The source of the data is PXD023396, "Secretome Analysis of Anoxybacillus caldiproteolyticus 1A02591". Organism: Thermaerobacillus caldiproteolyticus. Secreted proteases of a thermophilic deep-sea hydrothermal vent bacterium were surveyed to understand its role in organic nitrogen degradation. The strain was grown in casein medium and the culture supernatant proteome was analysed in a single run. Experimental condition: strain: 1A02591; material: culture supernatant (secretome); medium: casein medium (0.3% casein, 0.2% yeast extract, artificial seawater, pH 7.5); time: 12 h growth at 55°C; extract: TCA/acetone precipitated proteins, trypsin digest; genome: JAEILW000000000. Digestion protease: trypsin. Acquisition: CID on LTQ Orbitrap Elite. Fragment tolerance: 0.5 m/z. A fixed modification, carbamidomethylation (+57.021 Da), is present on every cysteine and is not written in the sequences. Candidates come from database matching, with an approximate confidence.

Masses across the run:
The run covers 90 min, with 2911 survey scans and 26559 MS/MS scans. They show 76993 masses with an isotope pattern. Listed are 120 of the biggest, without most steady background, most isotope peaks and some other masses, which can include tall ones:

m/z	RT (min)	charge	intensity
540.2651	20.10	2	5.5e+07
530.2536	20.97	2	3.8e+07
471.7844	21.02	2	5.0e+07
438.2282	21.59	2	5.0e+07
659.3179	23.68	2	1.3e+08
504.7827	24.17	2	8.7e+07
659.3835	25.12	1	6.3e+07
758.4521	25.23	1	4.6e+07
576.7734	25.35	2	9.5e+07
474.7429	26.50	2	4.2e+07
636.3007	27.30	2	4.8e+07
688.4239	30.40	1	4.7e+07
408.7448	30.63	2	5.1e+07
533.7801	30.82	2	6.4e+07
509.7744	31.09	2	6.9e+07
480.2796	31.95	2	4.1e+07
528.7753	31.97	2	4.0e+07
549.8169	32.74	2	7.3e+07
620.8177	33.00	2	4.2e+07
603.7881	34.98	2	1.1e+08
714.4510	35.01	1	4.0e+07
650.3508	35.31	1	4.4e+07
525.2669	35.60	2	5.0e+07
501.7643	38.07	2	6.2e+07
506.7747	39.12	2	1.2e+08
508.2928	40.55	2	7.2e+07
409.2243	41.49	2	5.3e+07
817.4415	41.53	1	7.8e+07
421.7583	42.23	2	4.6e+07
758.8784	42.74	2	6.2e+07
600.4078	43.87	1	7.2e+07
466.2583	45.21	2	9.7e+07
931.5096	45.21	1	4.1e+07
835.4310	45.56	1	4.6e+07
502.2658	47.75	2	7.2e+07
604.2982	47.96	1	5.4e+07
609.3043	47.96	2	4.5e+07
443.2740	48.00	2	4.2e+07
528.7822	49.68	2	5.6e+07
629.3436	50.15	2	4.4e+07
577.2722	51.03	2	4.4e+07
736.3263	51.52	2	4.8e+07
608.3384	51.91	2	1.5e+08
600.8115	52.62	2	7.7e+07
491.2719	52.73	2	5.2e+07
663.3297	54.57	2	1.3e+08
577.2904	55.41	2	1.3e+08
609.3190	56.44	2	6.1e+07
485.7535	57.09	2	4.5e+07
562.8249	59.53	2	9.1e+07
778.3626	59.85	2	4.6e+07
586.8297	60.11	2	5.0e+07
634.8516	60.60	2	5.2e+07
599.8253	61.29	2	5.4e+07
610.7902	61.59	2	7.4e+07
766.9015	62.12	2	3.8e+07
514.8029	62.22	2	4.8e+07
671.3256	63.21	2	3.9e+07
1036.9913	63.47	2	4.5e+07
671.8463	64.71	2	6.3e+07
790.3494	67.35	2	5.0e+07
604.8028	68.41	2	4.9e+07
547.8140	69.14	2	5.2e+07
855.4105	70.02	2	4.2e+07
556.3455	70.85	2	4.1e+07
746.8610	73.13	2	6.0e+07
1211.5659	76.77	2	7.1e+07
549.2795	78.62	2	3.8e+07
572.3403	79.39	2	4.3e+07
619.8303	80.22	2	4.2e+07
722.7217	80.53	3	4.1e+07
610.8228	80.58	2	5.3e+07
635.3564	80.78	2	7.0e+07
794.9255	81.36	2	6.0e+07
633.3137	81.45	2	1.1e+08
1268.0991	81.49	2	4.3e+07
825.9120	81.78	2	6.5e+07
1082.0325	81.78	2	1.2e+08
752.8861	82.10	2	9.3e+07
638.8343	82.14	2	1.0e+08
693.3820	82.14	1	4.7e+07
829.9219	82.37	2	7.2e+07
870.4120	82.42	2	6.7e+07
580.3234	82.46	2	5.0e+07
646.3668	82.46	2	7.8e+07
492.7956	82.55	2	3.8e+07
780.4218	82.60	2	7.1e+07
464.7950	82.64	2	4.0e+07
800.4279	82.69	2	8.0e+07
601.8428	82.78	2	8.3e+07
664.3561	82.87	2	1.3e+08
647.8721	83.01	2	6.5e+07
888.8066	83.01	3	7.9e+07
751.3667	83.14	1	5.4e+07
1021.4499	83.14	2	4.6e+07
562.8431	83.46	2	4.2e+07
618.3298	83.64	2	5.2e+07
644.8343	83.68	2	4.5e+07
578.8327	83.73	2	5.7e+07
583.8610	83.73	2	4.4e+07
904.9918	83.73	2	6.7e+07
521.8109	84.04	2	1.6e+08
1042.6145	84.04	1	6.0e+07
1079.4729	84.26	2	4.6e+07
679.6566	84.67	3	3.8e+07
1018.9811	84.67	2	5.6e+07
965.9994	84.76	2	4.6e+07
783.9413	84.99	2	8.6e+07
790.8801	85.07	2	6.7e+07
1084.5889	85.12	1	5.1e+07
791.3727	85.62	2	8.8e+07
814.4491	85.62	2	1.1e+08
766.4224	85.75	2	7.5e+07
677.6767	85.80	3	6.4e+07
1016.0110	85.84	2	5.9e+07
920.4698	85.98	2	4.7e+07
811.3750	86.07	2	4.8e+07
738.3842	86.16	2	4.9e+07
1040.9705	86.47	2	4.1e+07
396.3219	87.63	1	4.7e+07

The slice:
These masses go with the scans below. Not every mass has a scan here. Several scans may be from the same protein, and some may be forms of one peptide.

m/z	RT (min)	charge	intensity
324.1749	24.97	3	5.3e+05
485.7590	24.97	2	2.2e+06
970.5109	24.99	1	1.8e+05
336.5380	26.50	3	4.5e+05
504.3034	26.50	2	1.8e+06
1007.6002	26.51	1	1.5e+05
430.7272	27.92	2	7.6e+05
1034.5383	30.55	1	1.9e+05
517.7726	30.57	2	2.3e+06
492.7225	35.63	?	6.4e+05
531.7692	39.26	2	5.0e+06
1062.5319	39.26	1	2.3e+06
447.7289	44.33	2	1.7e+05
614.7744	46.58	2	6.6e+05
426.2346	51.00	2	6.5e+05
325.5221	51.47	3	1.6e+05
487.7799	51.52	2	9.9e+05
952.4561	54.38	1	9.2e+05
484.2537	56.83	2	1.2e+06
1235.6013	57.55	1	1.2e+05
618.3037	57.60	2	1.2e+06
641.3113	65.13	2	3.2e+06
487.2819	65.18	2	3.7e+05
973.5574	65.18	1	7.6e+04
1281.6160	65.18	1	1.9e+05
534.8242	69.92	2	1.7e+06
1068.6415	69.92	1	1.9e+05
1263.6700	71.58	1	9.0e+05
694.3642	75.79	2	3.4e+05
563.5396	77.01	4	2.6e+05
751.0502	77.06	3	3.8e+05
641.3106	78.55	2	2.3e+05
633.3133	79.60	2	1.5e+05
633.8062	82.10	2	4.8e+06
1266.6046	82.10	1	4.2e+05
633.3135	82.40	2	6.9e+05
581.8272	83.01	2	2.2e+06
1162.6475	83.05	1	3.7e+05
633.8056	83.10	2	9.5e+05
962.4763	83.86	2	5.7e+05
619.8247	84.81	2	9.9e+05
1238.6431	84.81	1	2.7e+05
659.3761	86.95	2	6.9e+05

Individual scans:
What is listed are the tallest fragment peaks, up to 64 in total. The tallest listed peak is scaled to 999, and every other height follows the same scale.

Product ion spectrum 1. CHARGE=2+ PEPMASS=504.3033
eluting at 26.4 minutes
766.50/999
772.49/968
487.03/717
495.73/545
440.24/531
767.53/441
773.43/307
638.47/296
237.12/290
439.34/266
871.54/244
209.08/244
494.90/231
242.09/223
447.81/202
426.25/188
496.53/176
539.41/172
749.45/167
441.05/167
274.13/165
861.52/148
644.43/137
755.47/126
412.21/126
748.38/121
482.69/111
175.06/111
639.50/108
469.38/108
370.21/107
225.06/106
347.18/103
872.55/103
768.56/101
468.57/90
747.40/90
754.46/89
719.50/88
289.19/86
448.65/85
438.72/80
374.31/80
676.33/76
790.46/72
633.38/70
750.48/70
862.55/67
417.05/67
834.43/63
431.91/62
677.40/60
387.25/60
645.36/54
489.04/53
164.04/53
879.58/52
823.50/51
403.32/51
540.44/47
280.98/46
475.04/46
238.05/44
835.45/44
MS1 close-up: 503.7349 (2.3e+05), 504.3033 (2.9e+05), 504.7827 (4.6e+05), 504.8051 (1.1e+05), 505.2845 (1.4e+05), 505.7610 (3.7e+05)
Hits:
- IQQVLHAAK - high, 99%
Peak identities:
289.19	y3
426.25	y4
539.41	y5
638.47	y6
766.50	y7
447.81	y8(2+)
242.09	b2
370.21	b3
469.38	b4
719.50	b6
790.46	b7
861.52	b8
749.45	y7-17
225.06	b2-17
772.49	b7-18
495.73	p-18(2+)
540.44	y5+i
639.50	y6+i
750.48	y7-17+i
767.53	y7+i
773.43	b7-18+i
862.55	b8+i

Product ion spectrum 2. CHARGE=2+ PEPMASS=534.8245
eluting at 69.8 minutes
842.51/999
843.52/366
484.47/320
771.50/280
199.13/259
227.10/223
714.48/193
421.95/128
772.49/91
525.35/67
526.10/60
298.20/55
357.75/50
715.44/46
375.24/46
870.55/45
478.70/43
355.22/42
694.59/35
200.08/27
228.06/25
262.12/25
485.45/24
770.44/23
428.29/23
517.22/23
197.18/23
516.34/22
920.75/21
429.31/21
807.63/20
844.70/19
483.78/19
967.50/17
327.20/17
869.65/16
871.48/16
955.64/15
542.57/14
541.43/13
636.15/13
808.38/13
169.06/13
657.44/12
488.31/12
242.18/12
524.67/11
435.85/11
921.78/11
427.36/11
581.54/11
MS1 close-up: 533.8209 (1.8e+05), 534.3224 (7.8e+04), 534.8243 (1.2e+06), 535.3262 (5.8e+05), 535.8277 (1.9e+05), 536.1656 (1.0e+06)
Hits:
- IIAGPEIISR - high, 99%
Peak identities:
262.12	y2
375.24	y3
488.31	y4
714.48	y6
357.75	y6(2+)
771.50	y7
842.51	y8
421.95	y8(2+)
227.10	b2
298.20	b3
355.22	b4
694.59	b7
199.13	a2
715.44	y6+i
772.49	y7+i
843.52	y8+i

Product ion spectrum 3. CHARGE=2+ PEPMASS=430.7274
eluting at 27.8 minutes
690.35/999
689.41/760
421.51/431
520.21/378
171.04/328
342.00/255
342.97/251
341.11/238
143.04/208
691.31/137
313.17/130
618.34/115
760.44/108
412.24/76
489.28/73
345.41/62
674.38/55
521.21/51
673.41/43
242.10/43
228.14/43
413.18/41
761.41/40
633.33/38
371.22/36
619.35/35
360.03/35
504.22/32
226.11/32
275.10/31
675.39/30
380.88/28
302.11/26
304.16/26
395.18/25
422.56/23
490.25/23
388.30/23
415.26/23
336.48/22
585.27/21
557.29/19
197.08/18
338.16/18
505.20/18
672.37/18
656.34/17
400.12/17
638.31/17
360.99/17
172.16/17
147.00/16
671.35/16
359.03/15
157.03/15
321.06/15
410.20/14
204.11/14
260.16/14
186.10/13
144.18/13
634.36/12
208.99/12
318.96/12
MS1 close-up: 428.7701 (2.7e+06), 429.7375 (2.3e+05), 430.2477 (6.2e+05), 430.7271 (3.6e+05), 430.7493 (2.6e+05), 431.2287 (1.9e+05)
Hits:
- AVGISEER - medium, 80%
Peak identities:
304.16	y2
520.21	y4
633.33	y5
690.35	y6
395.18	y7(2+)
171.04	b2
228.14	b3
341.11	b4
415.26	y3-18
143.04	a2
313.17	a4
421.51	p-18(2+)
521.21	y4+i
634.36	y5+i
691.31	y6+i

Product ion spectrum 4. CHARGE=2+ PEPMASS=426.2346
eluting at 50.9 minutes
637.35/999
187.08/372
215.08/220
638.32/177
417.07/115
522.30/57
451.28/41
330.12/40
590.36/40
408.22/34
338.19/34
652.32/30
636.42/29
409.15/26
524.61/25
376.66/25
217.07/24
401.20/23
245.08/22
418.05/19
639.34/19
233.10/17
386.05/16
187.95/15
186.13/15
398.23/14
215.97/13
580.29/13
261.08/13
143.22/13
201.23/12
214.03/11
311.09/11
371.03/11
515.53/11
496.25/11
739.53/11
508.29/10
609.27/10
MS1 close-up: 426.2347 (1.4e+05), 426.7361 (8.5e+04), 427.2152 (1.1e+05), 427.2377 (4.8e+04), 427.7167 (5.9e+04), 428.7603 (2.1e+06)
Hits:
- TIDALYR - high, 98%
Peak identities:
338.19	y2
451.28	y3
522.30	y4
637.35	y5
215.08	b2
330.12	b3
401.20	b4
187.08	a2
417.07	p-18(2+)
638.32	y5+i

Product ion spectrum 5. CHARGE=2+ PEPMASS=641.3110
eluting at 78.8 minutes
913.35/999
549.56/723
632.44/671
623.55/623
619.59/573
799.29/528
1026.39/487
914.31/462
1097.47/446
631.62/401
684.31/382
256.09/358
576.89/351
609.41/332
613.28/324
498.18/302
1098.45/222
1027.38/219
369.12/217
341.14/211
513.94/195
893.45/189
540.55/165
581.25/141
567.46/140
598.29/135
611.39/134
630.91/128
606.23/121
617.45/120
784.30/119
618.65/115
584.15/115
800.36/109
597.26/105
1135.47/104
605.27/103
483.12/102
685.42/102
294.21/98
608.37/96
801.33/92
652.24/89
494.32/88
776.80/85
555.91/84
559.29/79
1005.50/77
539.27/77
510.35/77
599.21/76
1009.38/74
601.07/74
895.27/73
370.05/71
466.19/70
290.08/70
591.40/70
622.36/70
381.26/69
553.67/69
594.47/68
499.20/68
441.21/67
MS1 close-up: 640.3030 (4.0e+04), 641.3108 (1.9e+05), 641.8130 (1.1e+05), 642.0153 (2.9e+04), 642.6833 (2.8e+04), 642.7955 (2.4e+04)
Hits:
- ALALNDADGFM(+15.99)K - high, 99%
Peak identities:
294.21	y2
441.21	y3
498.18	y4
613.28	y5
684.31	y6
799.29	y7
913.35	y8
1026.39	y9
513.94	y9(2+)
1097.47	y10
549.56	y10(2+)
606.23	y11(2+)
256.09	b3
369.12	b4
483.12	b5
598.29	b6
784.30	b8
1135.47	b11
895.27	y8-18
1009.38	y9-17
466.19	b5-17
581.25	b6-17
652.24	b7-17
341.14	a4
632.44	p-18(2+)
370.05	b4+i
499.20	y4+i
685.42	y6+i
800.36	y7+i
914.31	y8+i
1027.38	y9+i
1098.45	y10+i

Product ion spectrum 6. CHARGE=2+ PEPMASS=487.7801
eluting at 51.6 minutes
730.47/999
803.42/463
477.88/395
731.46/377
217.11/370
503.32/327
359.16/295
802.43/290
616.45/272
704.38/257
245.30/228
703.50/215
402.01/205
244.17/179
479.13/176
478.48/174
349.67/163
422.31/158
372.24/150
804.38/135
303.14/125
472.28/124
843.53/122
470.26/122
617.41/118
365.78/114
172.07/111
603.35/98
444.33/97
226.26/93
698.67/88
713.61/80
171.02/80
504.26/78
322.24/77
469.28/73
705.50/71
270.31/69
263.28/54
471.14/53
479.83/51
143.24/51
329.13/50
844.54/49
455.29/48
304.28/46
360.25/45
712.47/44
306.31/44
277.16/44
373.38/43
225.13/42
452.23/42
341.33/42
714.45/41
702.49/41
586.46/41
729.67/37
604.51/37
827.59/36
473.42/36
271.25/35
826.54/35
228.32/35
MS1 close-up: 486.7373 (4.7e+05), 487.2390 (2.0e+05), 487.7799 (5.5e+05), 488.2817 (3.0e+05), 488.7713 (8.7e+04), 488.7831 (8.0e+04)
Hits:
- MLNLMKPK - high, 99%
Peak identities:
244.17	y2
372.24	y3
503.32	y4
616.45	y5
730.47	y6
365.78	y6(2+)
843.53	y7
422.31	y7(2+)
245.30	b2
359.16	b3
472.28	b4
603.35	b5
226.26	y2-18
712.47	y6-18
826.54	y7-17
455.29	b4-17
217.11	a2
444.33	a4
479.13	p-18(2+)
360.25	b3+i
373.38	y3+i
473.42	b4+i
504.26	y4+i
604.51	b5+i
617.41	y5+i
844.54	y7+i

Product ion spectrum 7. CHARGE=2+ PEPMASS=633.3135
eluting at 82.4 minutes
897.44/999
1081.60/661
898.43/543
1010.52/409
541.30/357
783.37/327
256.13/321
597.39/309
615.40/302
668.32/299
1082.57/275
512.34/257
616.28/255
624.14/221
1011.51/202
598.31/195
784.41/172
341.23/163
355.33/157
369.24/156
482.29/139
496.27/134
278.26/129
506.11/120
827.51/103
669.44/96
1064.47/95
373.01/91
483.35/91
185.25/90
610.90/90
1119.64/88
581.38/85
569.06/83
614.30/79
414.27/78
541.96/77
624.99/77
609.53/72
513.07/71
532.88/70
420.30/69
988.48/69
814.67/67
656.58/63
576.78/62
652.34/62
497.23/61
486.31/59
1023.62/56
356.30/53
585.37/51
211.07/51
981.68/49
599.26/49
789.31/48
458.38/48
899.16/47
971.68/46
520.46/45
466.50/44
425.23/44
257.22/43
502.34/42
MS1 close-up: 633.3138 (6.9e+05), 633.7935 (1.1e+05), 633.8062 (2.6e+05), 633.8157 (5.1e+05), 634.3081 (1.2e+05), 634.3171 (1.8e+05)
Relative to scan 5, this peptide measures about 16.00 Da lighter. Shared peaks include scan 5's b3, b4 and b5. Shifted by that mass: scan 5's b11 to 1119.64, y2 to 278.26, y3 to 425.23, y4 to 482.29, y5 to 597.39.
Hits:
- ALALNDADGFMK - high, 99%
Peak identities:
278.26	y2
425.23	y3
482.29	y4
597.39	y5
668.32	y6
783.37	y7
897.44	y8
1010.52	y9
506.11	y9(2+)
1081.60	y10
541.30	y10(2+)
185.25	b2
256.13	b3
369.24	b4
483.35	b5
669.44	b7
988.48	b10
1119.64	b11
1064.47	y10-17
581.38	b6-17
652.34	b7-17
341.23	a4
898.43	y8+i
1011.51	y9+i
1082.57	y10+i

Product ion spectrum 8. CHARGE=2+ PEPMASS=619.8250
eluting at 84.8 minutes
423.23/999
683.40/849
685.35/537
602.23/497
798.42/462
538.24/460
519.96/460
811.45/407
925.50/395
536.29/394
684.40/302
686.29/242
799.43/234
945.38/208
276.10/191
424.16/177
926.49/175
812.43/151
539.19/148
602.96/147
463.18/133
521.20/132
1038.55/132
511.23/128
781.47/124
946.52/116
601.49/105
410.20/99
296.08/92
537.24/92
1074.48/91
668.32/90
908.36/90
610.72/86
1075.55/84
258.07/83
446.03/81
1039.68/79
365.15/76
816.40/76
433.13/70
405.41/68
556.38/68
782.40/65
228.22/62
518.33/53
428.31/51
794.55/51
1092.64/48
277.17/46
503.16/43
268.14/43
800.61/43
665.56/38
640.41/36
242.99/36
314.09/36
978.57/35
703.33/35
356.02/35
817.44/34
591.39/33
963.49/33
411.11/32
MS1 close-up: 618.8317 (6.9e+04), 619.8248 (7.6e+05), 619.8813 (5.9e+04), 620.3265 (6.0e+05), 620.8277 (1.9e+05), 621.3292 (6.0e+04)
Hits:
- EALNQFLFEK - high, 99%
Peak identities:
276.10	y2
423.23	y3
536.29	y4
683.40	y5
811.45	y6
925.50	y7
463.18	y7(2+)
1038.55	y8
519.96	y8(2+)
314.09	b3
428.31	b4
556.38	b5
703.33	b6
816.40	b7
963.49	b8
258.07	y2-18
518.33	y4-18
296.08	b3-18
410.20	b4-18
538.24	b5-18
685.35	b6-18
798.42	b7-18
1074.48	b9-18
610.72	p-18(2+)
424.16	y3+i
537.24	y4+i
539.19	b5-18+i
684.40	y5+i
812.43	y6+i
817.44	b7+i
926.49	y7+i
1039.68	y8+i

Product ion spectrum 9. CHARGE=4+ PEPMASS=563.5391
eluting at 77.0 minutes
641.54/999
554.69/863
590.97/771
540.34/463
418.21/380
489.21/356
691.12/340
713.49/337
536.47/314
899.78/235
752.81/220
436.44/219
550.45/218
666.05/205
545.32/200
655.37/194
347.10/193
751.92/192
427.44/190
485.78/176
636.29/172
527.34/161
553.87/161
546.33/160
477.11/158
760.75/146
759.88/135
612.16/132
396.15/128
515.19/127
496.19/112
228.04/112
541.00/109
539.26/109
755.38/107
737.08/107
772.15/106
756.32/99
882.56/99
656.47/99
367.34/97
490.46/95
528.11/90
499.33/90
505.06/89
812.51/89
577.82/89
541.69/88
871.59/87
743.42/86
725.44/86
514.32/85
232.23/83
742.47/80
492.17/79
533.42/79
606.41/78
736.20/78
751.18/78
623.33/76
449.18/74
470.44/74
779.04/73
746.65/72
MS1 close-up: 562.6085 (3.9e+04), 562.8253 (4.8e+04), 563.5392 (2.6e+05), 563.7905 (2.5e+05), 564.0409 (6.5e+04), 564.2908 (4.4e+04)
Hits:
- QAKDEGIEVTTAKFPFAAN(+0.98)GR - high, 98%
Peak identities:
232.23	y2
347.10	y3
418.21	y4
489.21	y5
636.29	y6
367.34	y7(2+)
540.34	y10(2+)
590.97	y11(2+)
641.54	y12(2+)
691.12	y13(2+)
755.38	y14(2+)
742.47	b7
871.59	b8
436.44	b8(2+)
485.78	b9(2+)
536.47	b10(2+)
759.88	b14(2+)
612.16	b6-17 or b17(3+)

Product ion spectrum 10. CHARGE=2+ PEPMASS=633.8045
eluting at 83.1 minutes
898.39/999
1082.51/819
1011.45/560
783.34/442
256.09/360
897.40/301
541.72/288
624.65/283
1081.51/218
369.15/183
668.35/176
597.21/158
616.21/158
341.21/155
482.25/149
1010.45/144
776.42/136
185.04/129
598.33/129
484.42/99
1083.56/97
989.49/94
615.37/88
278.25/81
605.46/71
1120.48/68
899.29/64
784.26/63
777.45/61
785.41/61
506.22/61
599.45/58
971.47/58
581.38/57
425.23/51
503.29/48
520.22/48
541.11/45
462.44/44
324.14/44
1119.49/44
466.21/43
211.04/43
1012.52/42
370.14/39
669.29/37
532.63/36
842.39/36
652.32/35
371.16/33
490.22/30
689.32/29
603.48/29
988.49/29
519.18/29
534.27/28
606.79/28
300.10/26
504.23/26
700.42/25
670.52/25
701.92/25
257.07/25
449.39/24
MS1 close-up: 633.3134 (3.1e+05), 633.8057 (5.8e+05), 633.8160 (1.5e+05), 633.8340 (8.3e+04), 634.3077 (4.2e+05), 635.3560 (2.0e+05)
Relative to scan 7, this peptide measures about 0.98 Da heavier. Recurring here: that scan's y2, y3, y4, y5, y6, y7, y9(2+) and y10(2+).
Hits:
- ALALN(+0.98)DADGFMK - high, 99%
Peak identities:
278.25	y2
425.23	y3
482.25	y4
597.21	y5
668.35	y6
783.34	y7
898.39	y8
1011.45	y9
506.22	y9(2+)
1082.51	y10
541.72	y10(2+)
185.04	b2
256.09	b3
369.15	b4
484.42	b5
785.41	b8
842.39	b9
989.49	b10
1120.48	b11
466.21	b5-18
581.38	b6-18
652.32	b7-18
971.47	b10-18
341.21	a4
624.65	p-18(2+)
370.14	b4+i
669.29	y6+i
784.26	y7+i
899.29	y8+i
1012.52	y9+i
1083.56	y10+i

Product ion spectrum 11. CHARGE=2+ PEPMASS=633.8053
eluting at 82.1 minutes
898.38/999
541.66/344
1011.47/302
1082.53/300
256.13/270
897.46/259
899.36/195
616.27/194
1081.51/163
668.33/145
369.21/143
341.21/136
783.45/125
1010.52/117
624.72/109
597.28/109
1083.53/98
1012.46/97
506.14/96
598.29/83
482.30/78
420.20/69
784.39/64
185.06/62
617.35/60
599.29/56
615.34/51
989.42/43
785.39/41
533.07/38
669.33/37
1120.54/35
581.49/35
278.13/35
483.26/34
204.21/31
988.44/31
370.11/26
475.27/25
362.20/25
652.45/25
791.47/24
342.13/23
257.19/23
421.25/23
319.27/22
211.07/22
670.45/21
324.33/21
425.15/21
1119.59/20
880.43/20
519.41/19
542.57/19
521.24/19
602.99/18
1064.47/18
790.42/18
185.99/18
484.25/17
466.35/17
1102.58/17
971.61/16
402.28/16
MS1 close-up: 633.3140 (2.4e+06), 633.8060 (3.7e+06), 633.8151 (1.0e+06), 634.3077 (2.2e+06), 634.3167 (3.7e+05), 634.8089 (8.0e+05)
Same precursor as scan 10. The peaks in common include that scan's y5, y6, y7, y8, y9, y9(2+), y10 and y10(2+).
Hits:
- ALALN(+0.98)DADGFMK - fairly high, 95%
Peak identities:
278.13	y2
425.15	y3
482.30	y4
597.28	y5
668.33	y6
783.45	y7
898.38	y8
1011.47	y9
506.14	y9(2+)
1082.53	y10
541.66	y10(2+)
185.06	b2
256.13	b3
369.21	b4
599.29	b6
785.39	b8
989.42	b10
1120.54	b11
1064.47	y10-18
652.45	b7-18
341.21	a4
624.72	p-18(2+)
370.11	b4+i
483.26	y4+i
669.33	y6+i
784.39	y7+i
899.36	y8+i
1012.46	y9+i
1083.53	y10+i

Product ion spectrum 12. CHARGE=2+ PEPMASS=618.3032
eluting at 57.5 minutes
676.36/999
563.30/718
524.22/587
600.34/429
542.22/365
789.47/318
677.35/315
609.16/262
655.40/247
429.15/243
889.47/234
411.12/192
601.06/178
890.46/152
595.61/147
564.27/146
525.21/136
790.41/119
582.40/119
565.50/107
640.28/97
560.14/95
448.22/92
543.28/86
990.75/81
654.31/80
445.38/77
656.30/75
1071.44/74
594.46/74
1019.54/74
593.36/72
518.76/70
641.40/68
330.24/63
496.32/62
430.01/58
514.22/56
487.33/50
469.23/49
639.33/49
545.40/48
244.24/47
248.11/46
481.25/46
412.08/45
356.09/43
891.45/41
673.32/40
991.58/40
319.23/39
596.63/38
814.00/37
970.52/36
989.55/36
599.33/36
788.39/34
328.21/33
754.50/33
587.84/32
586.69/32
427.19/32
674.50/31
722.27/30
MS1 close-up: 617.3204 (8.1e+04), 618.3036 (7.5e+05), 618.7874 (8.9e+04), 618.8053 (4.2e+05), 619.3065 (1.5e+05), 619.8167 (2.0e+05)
Hits:
- ESETLLDEATK - high, 99%
Peak identities:
248.11	y2
319.23	y3
448.22	y4
563.30	y5
676.36	y6
789.47	y7
890.46	y8
1019.54	y9
560.14	b5
673.32	b6
788.39	b7
328.21	b3-18
429.15	b4-18
542.22	b5-18
655.40	b6-18
970.52	b9-18
1071.44	b10-18
609.16	p-18(2+)
430.01	b4-18+i
543.28	b5-18+i
564.27	y5+i
656.30	b6-18+i
677.35	y6+i
790.41	y7+i
891.45	y8+i

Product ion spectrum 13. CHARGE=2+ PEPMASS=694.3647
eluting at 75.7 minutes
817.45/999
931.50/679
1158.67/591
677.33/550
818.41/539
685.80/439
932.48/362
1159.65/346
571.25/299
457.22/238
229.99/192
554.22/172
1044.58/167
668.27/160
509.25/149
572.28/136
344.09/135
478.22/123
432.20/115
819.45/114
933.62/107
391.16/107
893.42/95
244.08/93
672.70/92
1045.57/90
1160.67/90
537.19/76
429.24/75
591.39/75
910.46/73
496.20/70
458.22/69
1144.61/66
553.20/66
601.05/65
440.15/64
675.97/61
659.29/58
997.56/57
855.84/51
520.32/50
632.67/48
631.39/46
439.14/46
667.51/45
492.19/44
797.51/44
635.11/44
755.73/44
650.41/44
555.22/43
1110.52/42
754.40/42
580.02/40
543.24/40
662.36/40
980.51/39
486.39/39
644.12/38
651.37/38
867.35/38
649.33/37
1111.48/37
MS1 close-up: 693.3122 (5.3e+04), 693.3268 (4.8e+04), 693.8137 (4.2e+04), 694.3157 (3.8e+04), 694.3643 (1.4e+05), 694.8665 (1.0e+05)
Hits:
- TQNLNPELSFPK - high, 99%
Peak identities:
244.08	y2
391.16	y3
478.22	y4
591.39	y5
817.45	y7
931.50	y8
1044.58	y9
1158.67	y10
229.99	b2
344.09	b3
457.22	b4
571.25	b5
668.27	b6
910.46	b8
997.56	b9
1144.61	b10
439.14	b4-18
440.15	b4-17
553.20	b5-18
554.22	b5-17
650.41	b6-18
893.42	b8-17
980.51	b9-17
429.24	a4
543.24	a5
685.80	p-18(2+)
458.22	b4+i
555.22	b5-17+i
572.28	b5+i
818.41	y7+i
932.48	y8+i
1045.57	y9+i
1159.65	y10+i

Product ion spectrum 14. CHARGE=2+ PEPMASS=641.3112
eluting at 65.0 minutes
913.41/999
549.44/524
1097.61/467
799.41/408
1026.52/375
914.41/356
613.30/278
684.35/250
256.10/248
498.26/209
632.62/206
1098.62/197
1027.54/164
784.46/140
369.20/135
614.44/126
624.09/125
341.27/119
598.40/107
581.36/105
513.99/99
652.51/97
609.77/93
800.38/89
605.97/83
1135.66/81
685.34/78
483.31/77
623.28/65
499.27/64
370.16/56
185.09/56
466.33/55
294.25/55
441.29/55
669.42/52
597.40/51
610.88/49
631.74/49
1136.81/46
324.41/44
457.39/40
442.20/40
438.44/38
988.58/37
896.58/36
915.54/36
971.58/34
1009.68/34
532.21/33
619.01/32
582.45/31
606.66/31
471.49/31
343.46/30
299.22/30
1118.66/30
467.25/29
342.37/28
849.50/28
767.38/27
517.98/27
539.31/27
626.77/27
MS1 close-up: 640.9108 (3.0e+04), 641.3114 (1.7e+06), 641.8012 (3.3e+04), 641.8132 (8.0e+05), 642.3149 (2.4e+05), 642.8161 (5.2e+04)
Same precursor as scan 5, but 14 min earlier. Recurring here: that scan's y6, y7, y8, y9, y9(2+), y10, y10(2+) and y11(2+).
Hits:
- ALALNDADGFM(+15.99)K - high, 99%
Peak identities:
294.25	y2
441.29	y3
498.26	y4
613.30	y5
684.35	y6
799.41	y7
913.41	y8
457.39	y8(2+)
1026.52	y9
513.99	y9(2+)
1097.61	y10
549.44	y10(2+)
605.97	y11(2+)
185.09	b2
256.10	b3
369.20	b4
483.31	b5
598.40	b6
669.42	b7
784.46	b8
988.58	b10
1135.66	b11
466.33	b5-17
581.36	b6-17
767.38	b8-17
971.58	b10-17
1118.66	b11-17
341.27	a4
632.62	p-18(2+)
499.27	y4+i
582.45	b6-17+i
614.44	y5+i
685.34	y6+i
800.38	y7+i
914.41	y8+i
1027.54	y9+i
1098.62	y10+i
1136.81	b11+i

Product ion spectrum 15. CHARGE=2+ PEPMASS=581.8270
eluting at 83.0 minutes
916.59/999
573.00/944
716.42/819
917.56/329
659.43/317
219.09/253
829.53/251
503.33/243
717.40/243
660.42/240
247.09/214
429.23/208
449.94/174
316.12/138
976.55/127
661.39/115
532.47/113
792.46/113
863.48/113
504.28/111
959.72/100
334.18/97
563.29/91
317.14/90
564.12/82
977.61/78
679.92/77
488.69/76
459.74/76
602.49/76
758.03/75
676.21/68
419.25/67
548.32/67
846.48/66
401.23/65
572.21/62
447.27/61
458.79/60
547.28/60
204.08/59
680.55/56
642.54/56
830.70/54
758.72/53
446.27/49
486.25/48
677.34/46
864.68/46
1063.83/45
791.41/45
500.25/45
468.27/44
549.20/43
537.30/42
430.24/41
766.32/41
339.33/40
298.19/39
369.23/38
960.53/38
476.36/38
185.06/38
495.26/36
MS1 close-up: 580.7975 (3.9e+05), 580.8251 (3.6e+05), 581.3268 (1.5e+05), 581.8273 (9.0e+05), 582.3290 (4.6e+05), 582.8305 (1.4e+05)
Hits:
- VFSLGGVGEIGK - high, 99%
Peak identities:
204.08	y2
446.27	y4
503.33	y5
602.49	y6
659.43	y7
716.42	y8
829.53	y9
916.59	y10
458.79	y10(2+)
532.47	y11(2+)
247.09	b2
334.18	b3
447.27	b4
504.28	b5
660.42	b7
846.48	b9
449.94	y10-18(2+)
316.12	b3-18
219.09	a2
419.25	a4
476.36	a5
429.23	y4-17 or b4-18
573.00	p-18(2+)
661.39	b7+i
830.70	y9+i
917.56	y10+i

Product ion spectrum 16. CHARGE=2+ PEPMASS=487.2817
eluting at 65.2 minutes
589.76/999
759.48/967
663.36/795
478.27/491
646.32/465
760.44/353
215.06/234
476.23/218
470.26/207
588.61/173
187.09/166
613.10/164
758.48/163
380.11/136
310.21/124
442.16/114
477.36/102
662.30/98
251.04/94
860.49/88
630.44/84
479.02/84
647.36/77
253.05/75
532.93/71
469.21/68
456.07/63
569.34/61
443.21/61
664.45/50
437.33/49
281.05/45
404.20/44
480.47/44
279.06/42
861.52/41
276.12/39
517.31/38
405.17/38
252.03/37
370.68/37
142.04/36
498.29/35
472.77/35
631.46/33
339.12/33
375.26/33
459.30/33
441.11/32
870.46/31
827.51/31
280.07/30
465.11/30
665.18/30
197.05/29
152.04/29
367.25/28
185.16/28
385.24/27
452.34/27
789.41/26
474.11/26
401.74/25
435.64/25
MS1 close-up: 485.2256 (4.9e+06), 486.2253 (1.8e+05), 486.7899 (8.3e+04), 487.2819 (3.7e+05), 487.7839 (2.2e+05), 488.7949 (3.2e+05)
Hits:
- LTLGLAEEK - high, 99%
Peak identities:
276.12	y2
405.17	y3
476.23	y4
646.32	y6
759.48	y7
380.11	y7(2+)
860.49	y8
215.06	b2
385.24	b4
498.29	b5
569.34	b6
827.51	b8
459.30	y4-17
197.05	b2-18
310.21	b3-18
367.25	b4-18
187.09	a2
478.27	p-18(2+)
647.36	y6+i
760.44	y7+i
861.52	y8+i

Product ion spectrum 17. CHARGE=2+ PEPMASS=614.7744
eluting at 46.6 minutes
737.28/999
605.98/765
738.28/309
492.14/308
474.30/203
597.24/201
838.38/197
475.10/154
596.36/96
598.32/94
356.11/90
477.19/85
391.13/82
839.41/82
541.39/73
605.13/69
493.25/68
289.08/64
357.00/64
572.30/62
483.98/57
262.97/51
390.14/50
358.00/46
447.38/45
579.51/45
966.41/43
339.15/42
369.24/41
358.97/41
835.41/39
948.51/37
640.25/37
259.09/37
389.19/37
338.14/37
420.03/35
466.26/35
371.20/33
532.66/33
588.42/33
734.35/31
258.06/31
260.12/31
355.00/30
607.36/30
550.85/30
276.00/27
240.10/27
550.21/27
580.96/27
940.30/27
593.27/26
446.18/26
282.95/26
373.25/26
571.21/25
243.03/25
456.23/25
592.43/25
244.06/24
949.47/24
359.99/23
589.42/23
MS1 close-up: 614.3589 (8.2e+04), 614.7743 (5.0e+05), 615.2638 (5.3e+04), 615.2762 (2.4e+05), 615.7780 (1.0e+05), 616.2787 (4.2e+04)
Hits:
- FDQTPYGMNR - high, 99%
Peak identities:
289.08	y2
477.19	y4
640.25	y5
737.28	y6
838.38	y7
966.41	y8
262.97	b2
391.13	b3
492.14	b4
940.30	b8
571.21	b5-18
734.35	b6-18
605.98	p-18(2+)
493.25	b4+i
738.28	y6+i
839.41	y7+i

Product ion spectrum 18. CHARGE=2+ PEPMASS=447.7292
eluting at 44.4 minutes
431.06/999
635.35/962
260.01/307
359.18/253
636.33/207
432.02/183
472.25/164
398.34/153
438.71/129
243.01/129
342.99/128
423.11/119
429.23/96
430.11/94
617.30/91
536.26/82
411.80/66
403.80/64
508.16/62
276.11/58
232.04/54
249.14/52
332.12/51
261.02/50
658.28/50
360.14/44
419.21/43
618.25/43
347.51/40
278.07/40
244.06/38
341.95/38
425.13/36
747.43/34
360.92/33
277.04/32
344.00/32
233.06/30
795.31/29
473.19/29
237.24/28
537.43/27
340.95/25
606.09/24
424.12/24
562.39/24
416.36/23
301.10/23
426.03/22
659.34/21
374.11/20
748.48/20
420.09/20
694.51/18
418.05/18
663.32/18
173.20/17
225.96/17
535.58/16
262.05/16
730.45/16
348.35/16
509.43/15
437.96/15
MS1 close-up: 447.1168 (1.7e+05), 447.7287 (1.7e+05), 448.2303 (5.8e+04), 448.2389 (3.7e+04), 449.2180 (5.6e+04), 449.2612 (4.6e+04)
Hits:
- VCYIPSR - fairly high, 90%
Peak identities:
359.18	y3
472.25	y4
635.35	y5
795.31	y6
398.34	y6(2+)
260.01	b2
423.11	b3
536.26	b4
617.30	y5-18
243.01	b2-17
232.04	a2
438.71	p-18(2+)
360.14	y3+i
424.12	b3+i
473.19	y4+i
537.43	b4+i
636.33	y5+i

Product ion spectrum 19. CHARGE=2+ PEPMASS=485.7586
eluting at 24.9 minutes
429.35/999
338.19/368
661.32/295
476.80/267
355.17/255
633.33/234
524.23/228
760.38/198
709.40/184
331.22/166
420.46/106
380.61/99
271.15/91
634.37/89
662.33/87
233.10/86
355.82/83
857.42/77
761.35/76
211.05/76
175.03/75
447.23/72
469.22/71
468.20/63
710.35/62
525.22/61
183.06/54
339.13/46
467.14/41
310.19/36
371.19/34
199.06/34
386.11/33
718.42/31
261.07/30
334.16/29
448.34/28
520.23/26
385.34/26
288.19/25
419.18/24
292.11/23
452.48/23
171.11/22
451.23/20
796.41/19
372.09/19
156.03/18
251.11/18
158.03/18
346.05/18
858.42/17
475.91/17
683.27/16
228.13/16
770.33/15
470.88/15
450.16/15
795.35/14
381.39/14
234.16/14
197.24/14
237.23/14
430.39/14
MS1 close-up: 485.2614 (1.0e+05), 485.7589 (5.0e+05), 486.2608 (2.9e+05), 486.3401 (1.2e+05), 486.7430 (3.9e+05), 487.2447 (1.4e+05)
Hits:
- IPVHGEYR - high, 99%
Peak identities:
175.03	y1
338.19	y2
467.14	y3
524.23	y4
661.32	y5
331.22	y5(2+)
760.38	y6
380.61	y6(2+)
857.42	y7
429.35	y7(2+)
211.05	b2
310.19	b3
447.23	b4
633.33	b6
796.41	b7
292.11	b3-18
183.06	a2
476.80	p-18(2+)
448.34	b4+i
525.22	y4+i
634.37	b6+i
662.33	y5+i
761.35	y6+i
858.42	y7+i

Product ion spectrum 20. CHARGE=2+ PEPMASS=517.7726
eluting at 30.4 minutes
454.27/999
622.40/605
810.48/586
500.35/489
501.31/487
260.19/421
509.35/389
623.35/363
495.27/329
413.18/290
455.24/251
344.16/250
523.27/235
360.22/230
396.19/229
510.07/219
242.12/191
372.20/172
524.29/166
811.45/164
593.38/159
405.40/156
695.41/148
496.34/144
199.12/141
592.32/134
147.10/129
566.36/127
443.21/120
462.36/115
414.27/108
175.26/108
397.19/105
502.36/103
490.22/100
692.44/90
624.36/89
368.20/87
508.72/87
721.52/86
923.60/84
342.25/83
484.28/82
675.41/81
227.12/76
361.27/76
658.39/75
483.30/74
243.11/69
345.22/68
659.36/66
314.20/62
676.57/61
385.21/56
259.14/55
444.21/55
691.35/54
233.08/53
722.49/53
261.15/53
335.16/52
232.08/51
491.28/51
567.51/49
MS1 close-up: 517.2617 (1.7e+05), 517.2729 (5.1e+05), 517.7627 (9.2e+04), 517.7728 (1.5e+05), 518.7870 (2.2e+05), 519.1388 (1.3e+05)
Hits:
- AGANVVYGQR - high, 99%
Peak identities:
175.26	y1
360.22	y3
523.27	y4
622.40	y5
721.52	y6
314.20	b4
413.18	b5
675.41	b7
342.25	y3-18
396.19	b5-17
495.27	b6-17
658.39	b7-17
385.21	a5
508.72	p-18(2+)
414.27	b5+i
496.34	b6-17+i

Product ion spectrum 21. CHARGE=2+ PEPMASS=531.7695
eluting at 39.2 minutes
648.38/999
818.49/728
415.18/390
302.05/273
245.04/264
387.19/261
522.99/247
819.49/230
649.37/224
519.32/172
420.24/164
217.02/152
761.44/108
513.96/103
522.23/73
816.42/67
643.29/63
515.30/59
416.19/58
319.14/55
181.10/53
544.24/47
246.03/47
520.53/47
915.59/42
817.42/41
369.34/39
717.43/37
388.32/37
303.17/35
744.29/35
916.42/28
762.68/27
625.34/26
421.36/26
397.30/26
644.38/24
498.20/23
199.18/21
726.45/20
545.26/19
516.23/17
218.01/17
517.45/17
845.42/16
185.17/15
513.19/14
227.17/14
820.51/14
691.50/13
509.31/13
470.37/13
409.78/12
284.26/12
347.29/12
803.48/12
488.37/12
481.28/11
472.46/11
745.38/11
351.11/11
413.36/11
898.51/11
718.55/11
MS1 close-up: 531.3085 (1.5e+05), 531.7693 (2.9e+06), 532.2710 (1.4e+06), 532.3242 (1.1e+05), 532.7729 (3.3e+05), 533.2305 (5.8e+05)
Hits:
- DEGIEVTTAK - high, 99%
Peak identities:
319.14	y3
420.24	y4
519.32	y5
648.38	y6
761.44	y7
818.49	y8
245.04	b2
302.05	b3
415.18	b4
544.24	b5
643.29	b6
744.29	b7
916.42	b9
397.30	b4-18
625.34	b6-18
217.02	a2
387.19	a4
522.99	p-18(2+)
416.19	b4+i
421.36	y4+i
545.26	b5+i
644.38	b6+i
649.37	y6+i
745.38	b7+i
819.49	y8+i

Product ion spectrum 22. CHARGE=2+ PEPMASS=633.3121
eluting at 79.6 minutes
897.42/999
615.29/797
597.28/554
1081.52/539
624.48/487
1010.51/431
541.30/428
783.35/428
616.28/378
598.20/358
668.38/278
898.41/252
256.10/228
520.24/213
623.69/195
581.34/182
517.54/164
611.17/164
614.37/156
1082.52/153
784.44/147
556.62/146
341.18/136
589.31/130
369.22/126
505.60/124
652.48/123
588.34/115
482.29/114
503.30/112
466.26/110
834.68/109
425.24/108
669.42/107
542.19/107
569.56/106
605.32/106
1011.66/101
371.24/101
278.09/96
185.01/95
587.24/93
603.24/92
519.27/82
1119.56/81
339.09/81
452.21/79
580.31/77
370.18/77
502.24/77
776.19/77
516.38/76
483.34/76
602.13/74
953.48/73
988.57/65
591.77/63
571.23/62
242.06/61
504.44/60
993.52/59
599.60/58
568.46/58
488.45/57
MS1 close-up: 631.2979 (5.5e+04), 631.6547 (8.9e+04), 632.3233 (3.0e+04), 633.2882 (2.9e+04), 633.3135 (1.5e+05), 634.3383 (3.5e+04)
The same precursor as scan 7, but 3 min earlier. Shared peaks include scan 7's y4, y5, y6, y7, y8, y9, y10 and y10(2+).
Hits:
- ALALNDADGFMK - high, 99%
Peak identities:
278.09	y2
425.24	y3
482.29	y4
597.28	y5
668.38	y6
783.35	y7
897.42	y8
1010.51	y9
1081.52	y10
541.30	y10(2+)
185.01	b2
256.10	b3
369.22	b4
483.34	b5
669.42	b7
784.44	b8
988.57	b10
1119.56	b11
993.52	y9-17
466.26	b5-17
581.34	b6-17
341.18	a4
624.48	p-18(2+)
898.41	y8+i
1011.66	y9+i
1082.52	y10+i

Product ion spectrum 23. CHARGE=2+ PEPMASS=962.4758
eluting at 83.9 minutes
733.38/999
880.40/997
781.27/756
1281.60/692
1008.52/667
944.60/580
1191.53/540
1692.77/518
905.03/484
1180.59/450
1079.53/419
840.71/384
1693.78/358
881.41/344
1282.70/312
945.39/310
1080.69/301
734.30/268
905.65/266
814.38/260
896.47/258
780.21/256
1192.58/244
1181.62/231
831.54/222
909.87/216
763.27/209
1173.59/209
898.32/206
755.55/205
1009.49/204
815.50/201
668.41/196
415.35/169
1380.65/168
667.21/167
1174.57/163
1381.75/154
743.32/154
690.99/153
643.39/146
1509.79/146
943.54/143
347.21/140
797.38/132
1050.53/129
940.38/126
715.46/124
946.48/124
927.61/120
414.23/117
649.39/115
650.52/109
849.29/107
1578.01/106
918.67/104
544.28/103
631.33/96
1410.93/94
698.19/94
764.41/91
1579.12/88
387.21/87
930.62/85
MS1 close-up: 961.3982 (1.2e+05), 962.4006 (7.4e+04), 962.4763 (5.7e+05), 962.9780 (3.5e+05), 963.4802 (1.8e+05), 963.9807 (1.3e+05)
Compared with scan 9, the neutral mass is about 327.19 Da lighter. Shared peaks include scan 9's y3, y13(2+) and y14(2+). Shifted by that mass: that scan's b8 to 544.28 (b5 here).
Hits:
- DEGIEVTTAKFPFAAN(+0.98)GR - high, 98%
Peak identities:
347.21	y3
733.38	y7
880.40	y8
1008.52	y9
1079.53	y10
1180.59	y11
1281.60	y12
1380.65	y13
690.99	y13(2+)
1509.79	y14
755.55	y14(2+)
840.71	y16(2+)
905.03	y17(2+)
544.28	b5
643.39	b6
1191.53	b11
1692.77	b16
831.54	y16-18(2+)
898.32	b9-18
1173.59	b11-18
387.21	a4
734.30	y7+i
881.41	y8+i
1009.49	y9+i
1080.69	y10+i
1181.62	y11+i
1192.58	b11+i
1282.70	y12+i
1381.75	y13+i
1693.78	b16+i

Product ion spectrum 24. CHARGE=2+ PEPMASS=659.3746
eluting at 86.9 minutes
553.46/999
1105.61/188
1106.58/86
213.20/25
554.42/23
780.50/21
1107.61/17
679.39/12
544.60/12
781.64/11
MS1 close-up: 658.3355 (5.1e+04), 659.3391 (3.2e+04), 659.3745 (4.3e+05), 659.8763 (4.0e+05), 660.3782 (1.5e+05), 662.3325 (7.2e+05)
Hits:
- VIPDITYLVER - fairly high, 90%
Peak identities:
679.39	y5
780.50	y6
1105.61	y9
553.46	y9(2+)
213.20	b2
781.64	y6+i
1106.58	y9+i

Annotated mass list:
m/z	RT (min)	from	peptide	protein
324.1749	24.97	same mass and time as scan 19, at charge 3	IPVHGEYR	rnj
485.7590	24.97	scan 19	IPVHGEYR	rnj
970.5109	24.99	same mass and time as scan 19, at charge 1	IPVHGEYR	rnj
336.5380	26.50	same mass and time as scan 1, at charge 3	IQQVLHAAK	rnj
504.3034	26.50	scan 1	IQQVLHAAK	rnj
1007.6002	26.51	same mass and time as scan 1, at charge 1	IQQVLHAAK	rnj
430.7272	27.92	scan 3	AVGISEER (uncertain)	rnj, if the peptide is right
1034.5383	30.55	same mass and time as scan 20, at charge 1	AGANVVYGQR	rnj
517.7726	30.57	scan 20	AGANVVYGQR	rnj
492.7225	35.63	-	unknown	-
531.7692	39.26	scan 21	DEGIEVTTAK	Dihydrolipoyl dehydrogenase (A0A7W0BXL3)
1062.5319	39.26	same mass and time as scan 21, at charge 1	DEGIEVTTAK	Dihydrolipoyl dehydrogenase (A0A7W0BXL3)
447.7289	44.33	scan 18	VCYIPSR	Thymidylate synthase (A0A7V9Z7C9)
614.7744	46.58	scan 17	FDQTPYGMNR	rnj
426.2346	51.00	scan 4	TIDALYR	rnj
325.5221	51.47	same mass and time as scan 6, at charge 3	MLNLMKPK	rnj
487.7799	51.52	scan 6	MLNLMKPK	rnj
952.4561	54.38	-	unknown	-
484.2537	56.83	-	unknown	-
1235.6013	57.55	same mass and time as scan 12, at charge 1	ESETLLDEATK	rnj
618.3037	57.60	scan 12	ESETLLDEATK	rnj
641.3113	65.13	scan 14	ALALNDADGFM(+15.99)K	Dihydrolipoyl dehydrogenase (A0A7W0BXL3)
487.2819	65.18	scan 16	LTLGLAEEK	rnj
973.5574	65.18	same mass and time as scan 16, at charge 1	LTLGLAEEK	rnj
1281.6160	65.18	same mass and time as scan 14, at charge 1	ALALNDADGFM(+15.99)K	Dihydrolipoyl dehydrogenase (A0A7W0BXL3)
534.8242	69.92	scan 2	IIAGPEIISR	rnj
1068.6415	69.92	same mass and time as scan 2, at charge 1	IIAGPEIISR	rnj
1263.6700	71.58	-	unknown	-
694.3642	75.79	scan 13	TQNLNPELSFPK	Thymidylate synthase (A0A7V9Z7C9)
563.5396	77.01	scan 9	QAKDEGIEVTTAKFPFAAN(+0.98)GR	Dihydrolipoyl dehydrogenase (A0A7W0BXL3)
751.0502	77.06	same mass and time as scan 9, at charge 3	QAKDEGIEVTTAKFPFAAN(+0.98)GR	Dihydrolipoyl dehydrogenase (A0A7W0BXL3)
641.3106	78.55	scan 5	ALALNDADGFM(+15.99)K	Dihydrolipoyl dehydrogenase (A0A7W0BXL3)
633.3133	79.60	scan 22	ALALNDADGFMK	Dihydrolipoyl dehydrogenase (A0A7W0BXL3)
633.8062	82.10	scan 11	ALALN(+0.98)DADGFMK	Dihydrolipoyl dehydrogenase (A0A7W0BXL3)
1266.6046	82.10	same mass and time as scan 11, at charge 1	ALALN(+0.98)DADGFMK	Dihydrolipoyl dehydrogenase (A0A7W0BXL3)
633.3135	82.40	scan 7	ALALNDADGFMK	Dihydrolipoyl dehydrogenase (A0A7W0BXL3)
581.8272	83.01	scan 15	VFSLGGVGEIGK	rnj
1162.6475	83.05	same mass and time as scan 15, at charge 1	VFSLGGVGEIGK	rnj
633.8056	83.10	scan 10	ALALN(+0.98)DADGFMK	Dihydrolipoyl dehydrogenase (A0A7W0BXL3)
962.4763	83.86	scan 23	DEGIEVTTAKFPFAAN(+0.98)GR	Dihydrolipoyl dehydrogenase (A0A7W0BXL3)
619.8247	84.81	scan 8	EALNQFLFEK	rnj
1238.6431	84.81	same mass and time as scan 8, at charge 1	EALNQFLFEK	rnj
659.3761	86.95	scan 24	VIPDITYLVER	rnj

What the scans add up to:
- Scans 1, 2, 4, 6, 8, 12, 15, 16, 17, 19, 20 and 24: 12 peptides of Ribonuclease J (rnj, A0A7V9Z9K5, Thermaerobacillus caldiproteolyticus). These scans cover residues 11-22, 53-63, 99-107, 167-176, 239-247, 345-361, 377-384, 387-394, 480-489, 496-506 and 532-541 of its 555 residues. Scan 3 may belong here too.
- Scans 5, 7, 9, 10, 11, 14, 21, 22 and 23: 4 peptides of Dihydrolipoyl dehydrogenase (HNR31_000918, A0A7W0BXL3, Thermaerobacillus caldiproteolyticus). These scans cover residues 367-399 of its 469 residues.
- Scans 13 and 18: 2 peptides of Thymidylate synthase (HNR31_002159, A0A7V9Z7C9, Thermaerobacillus caldiproteolyticus). These scans cover residues 49-55 and 234-245 of its 336 residues.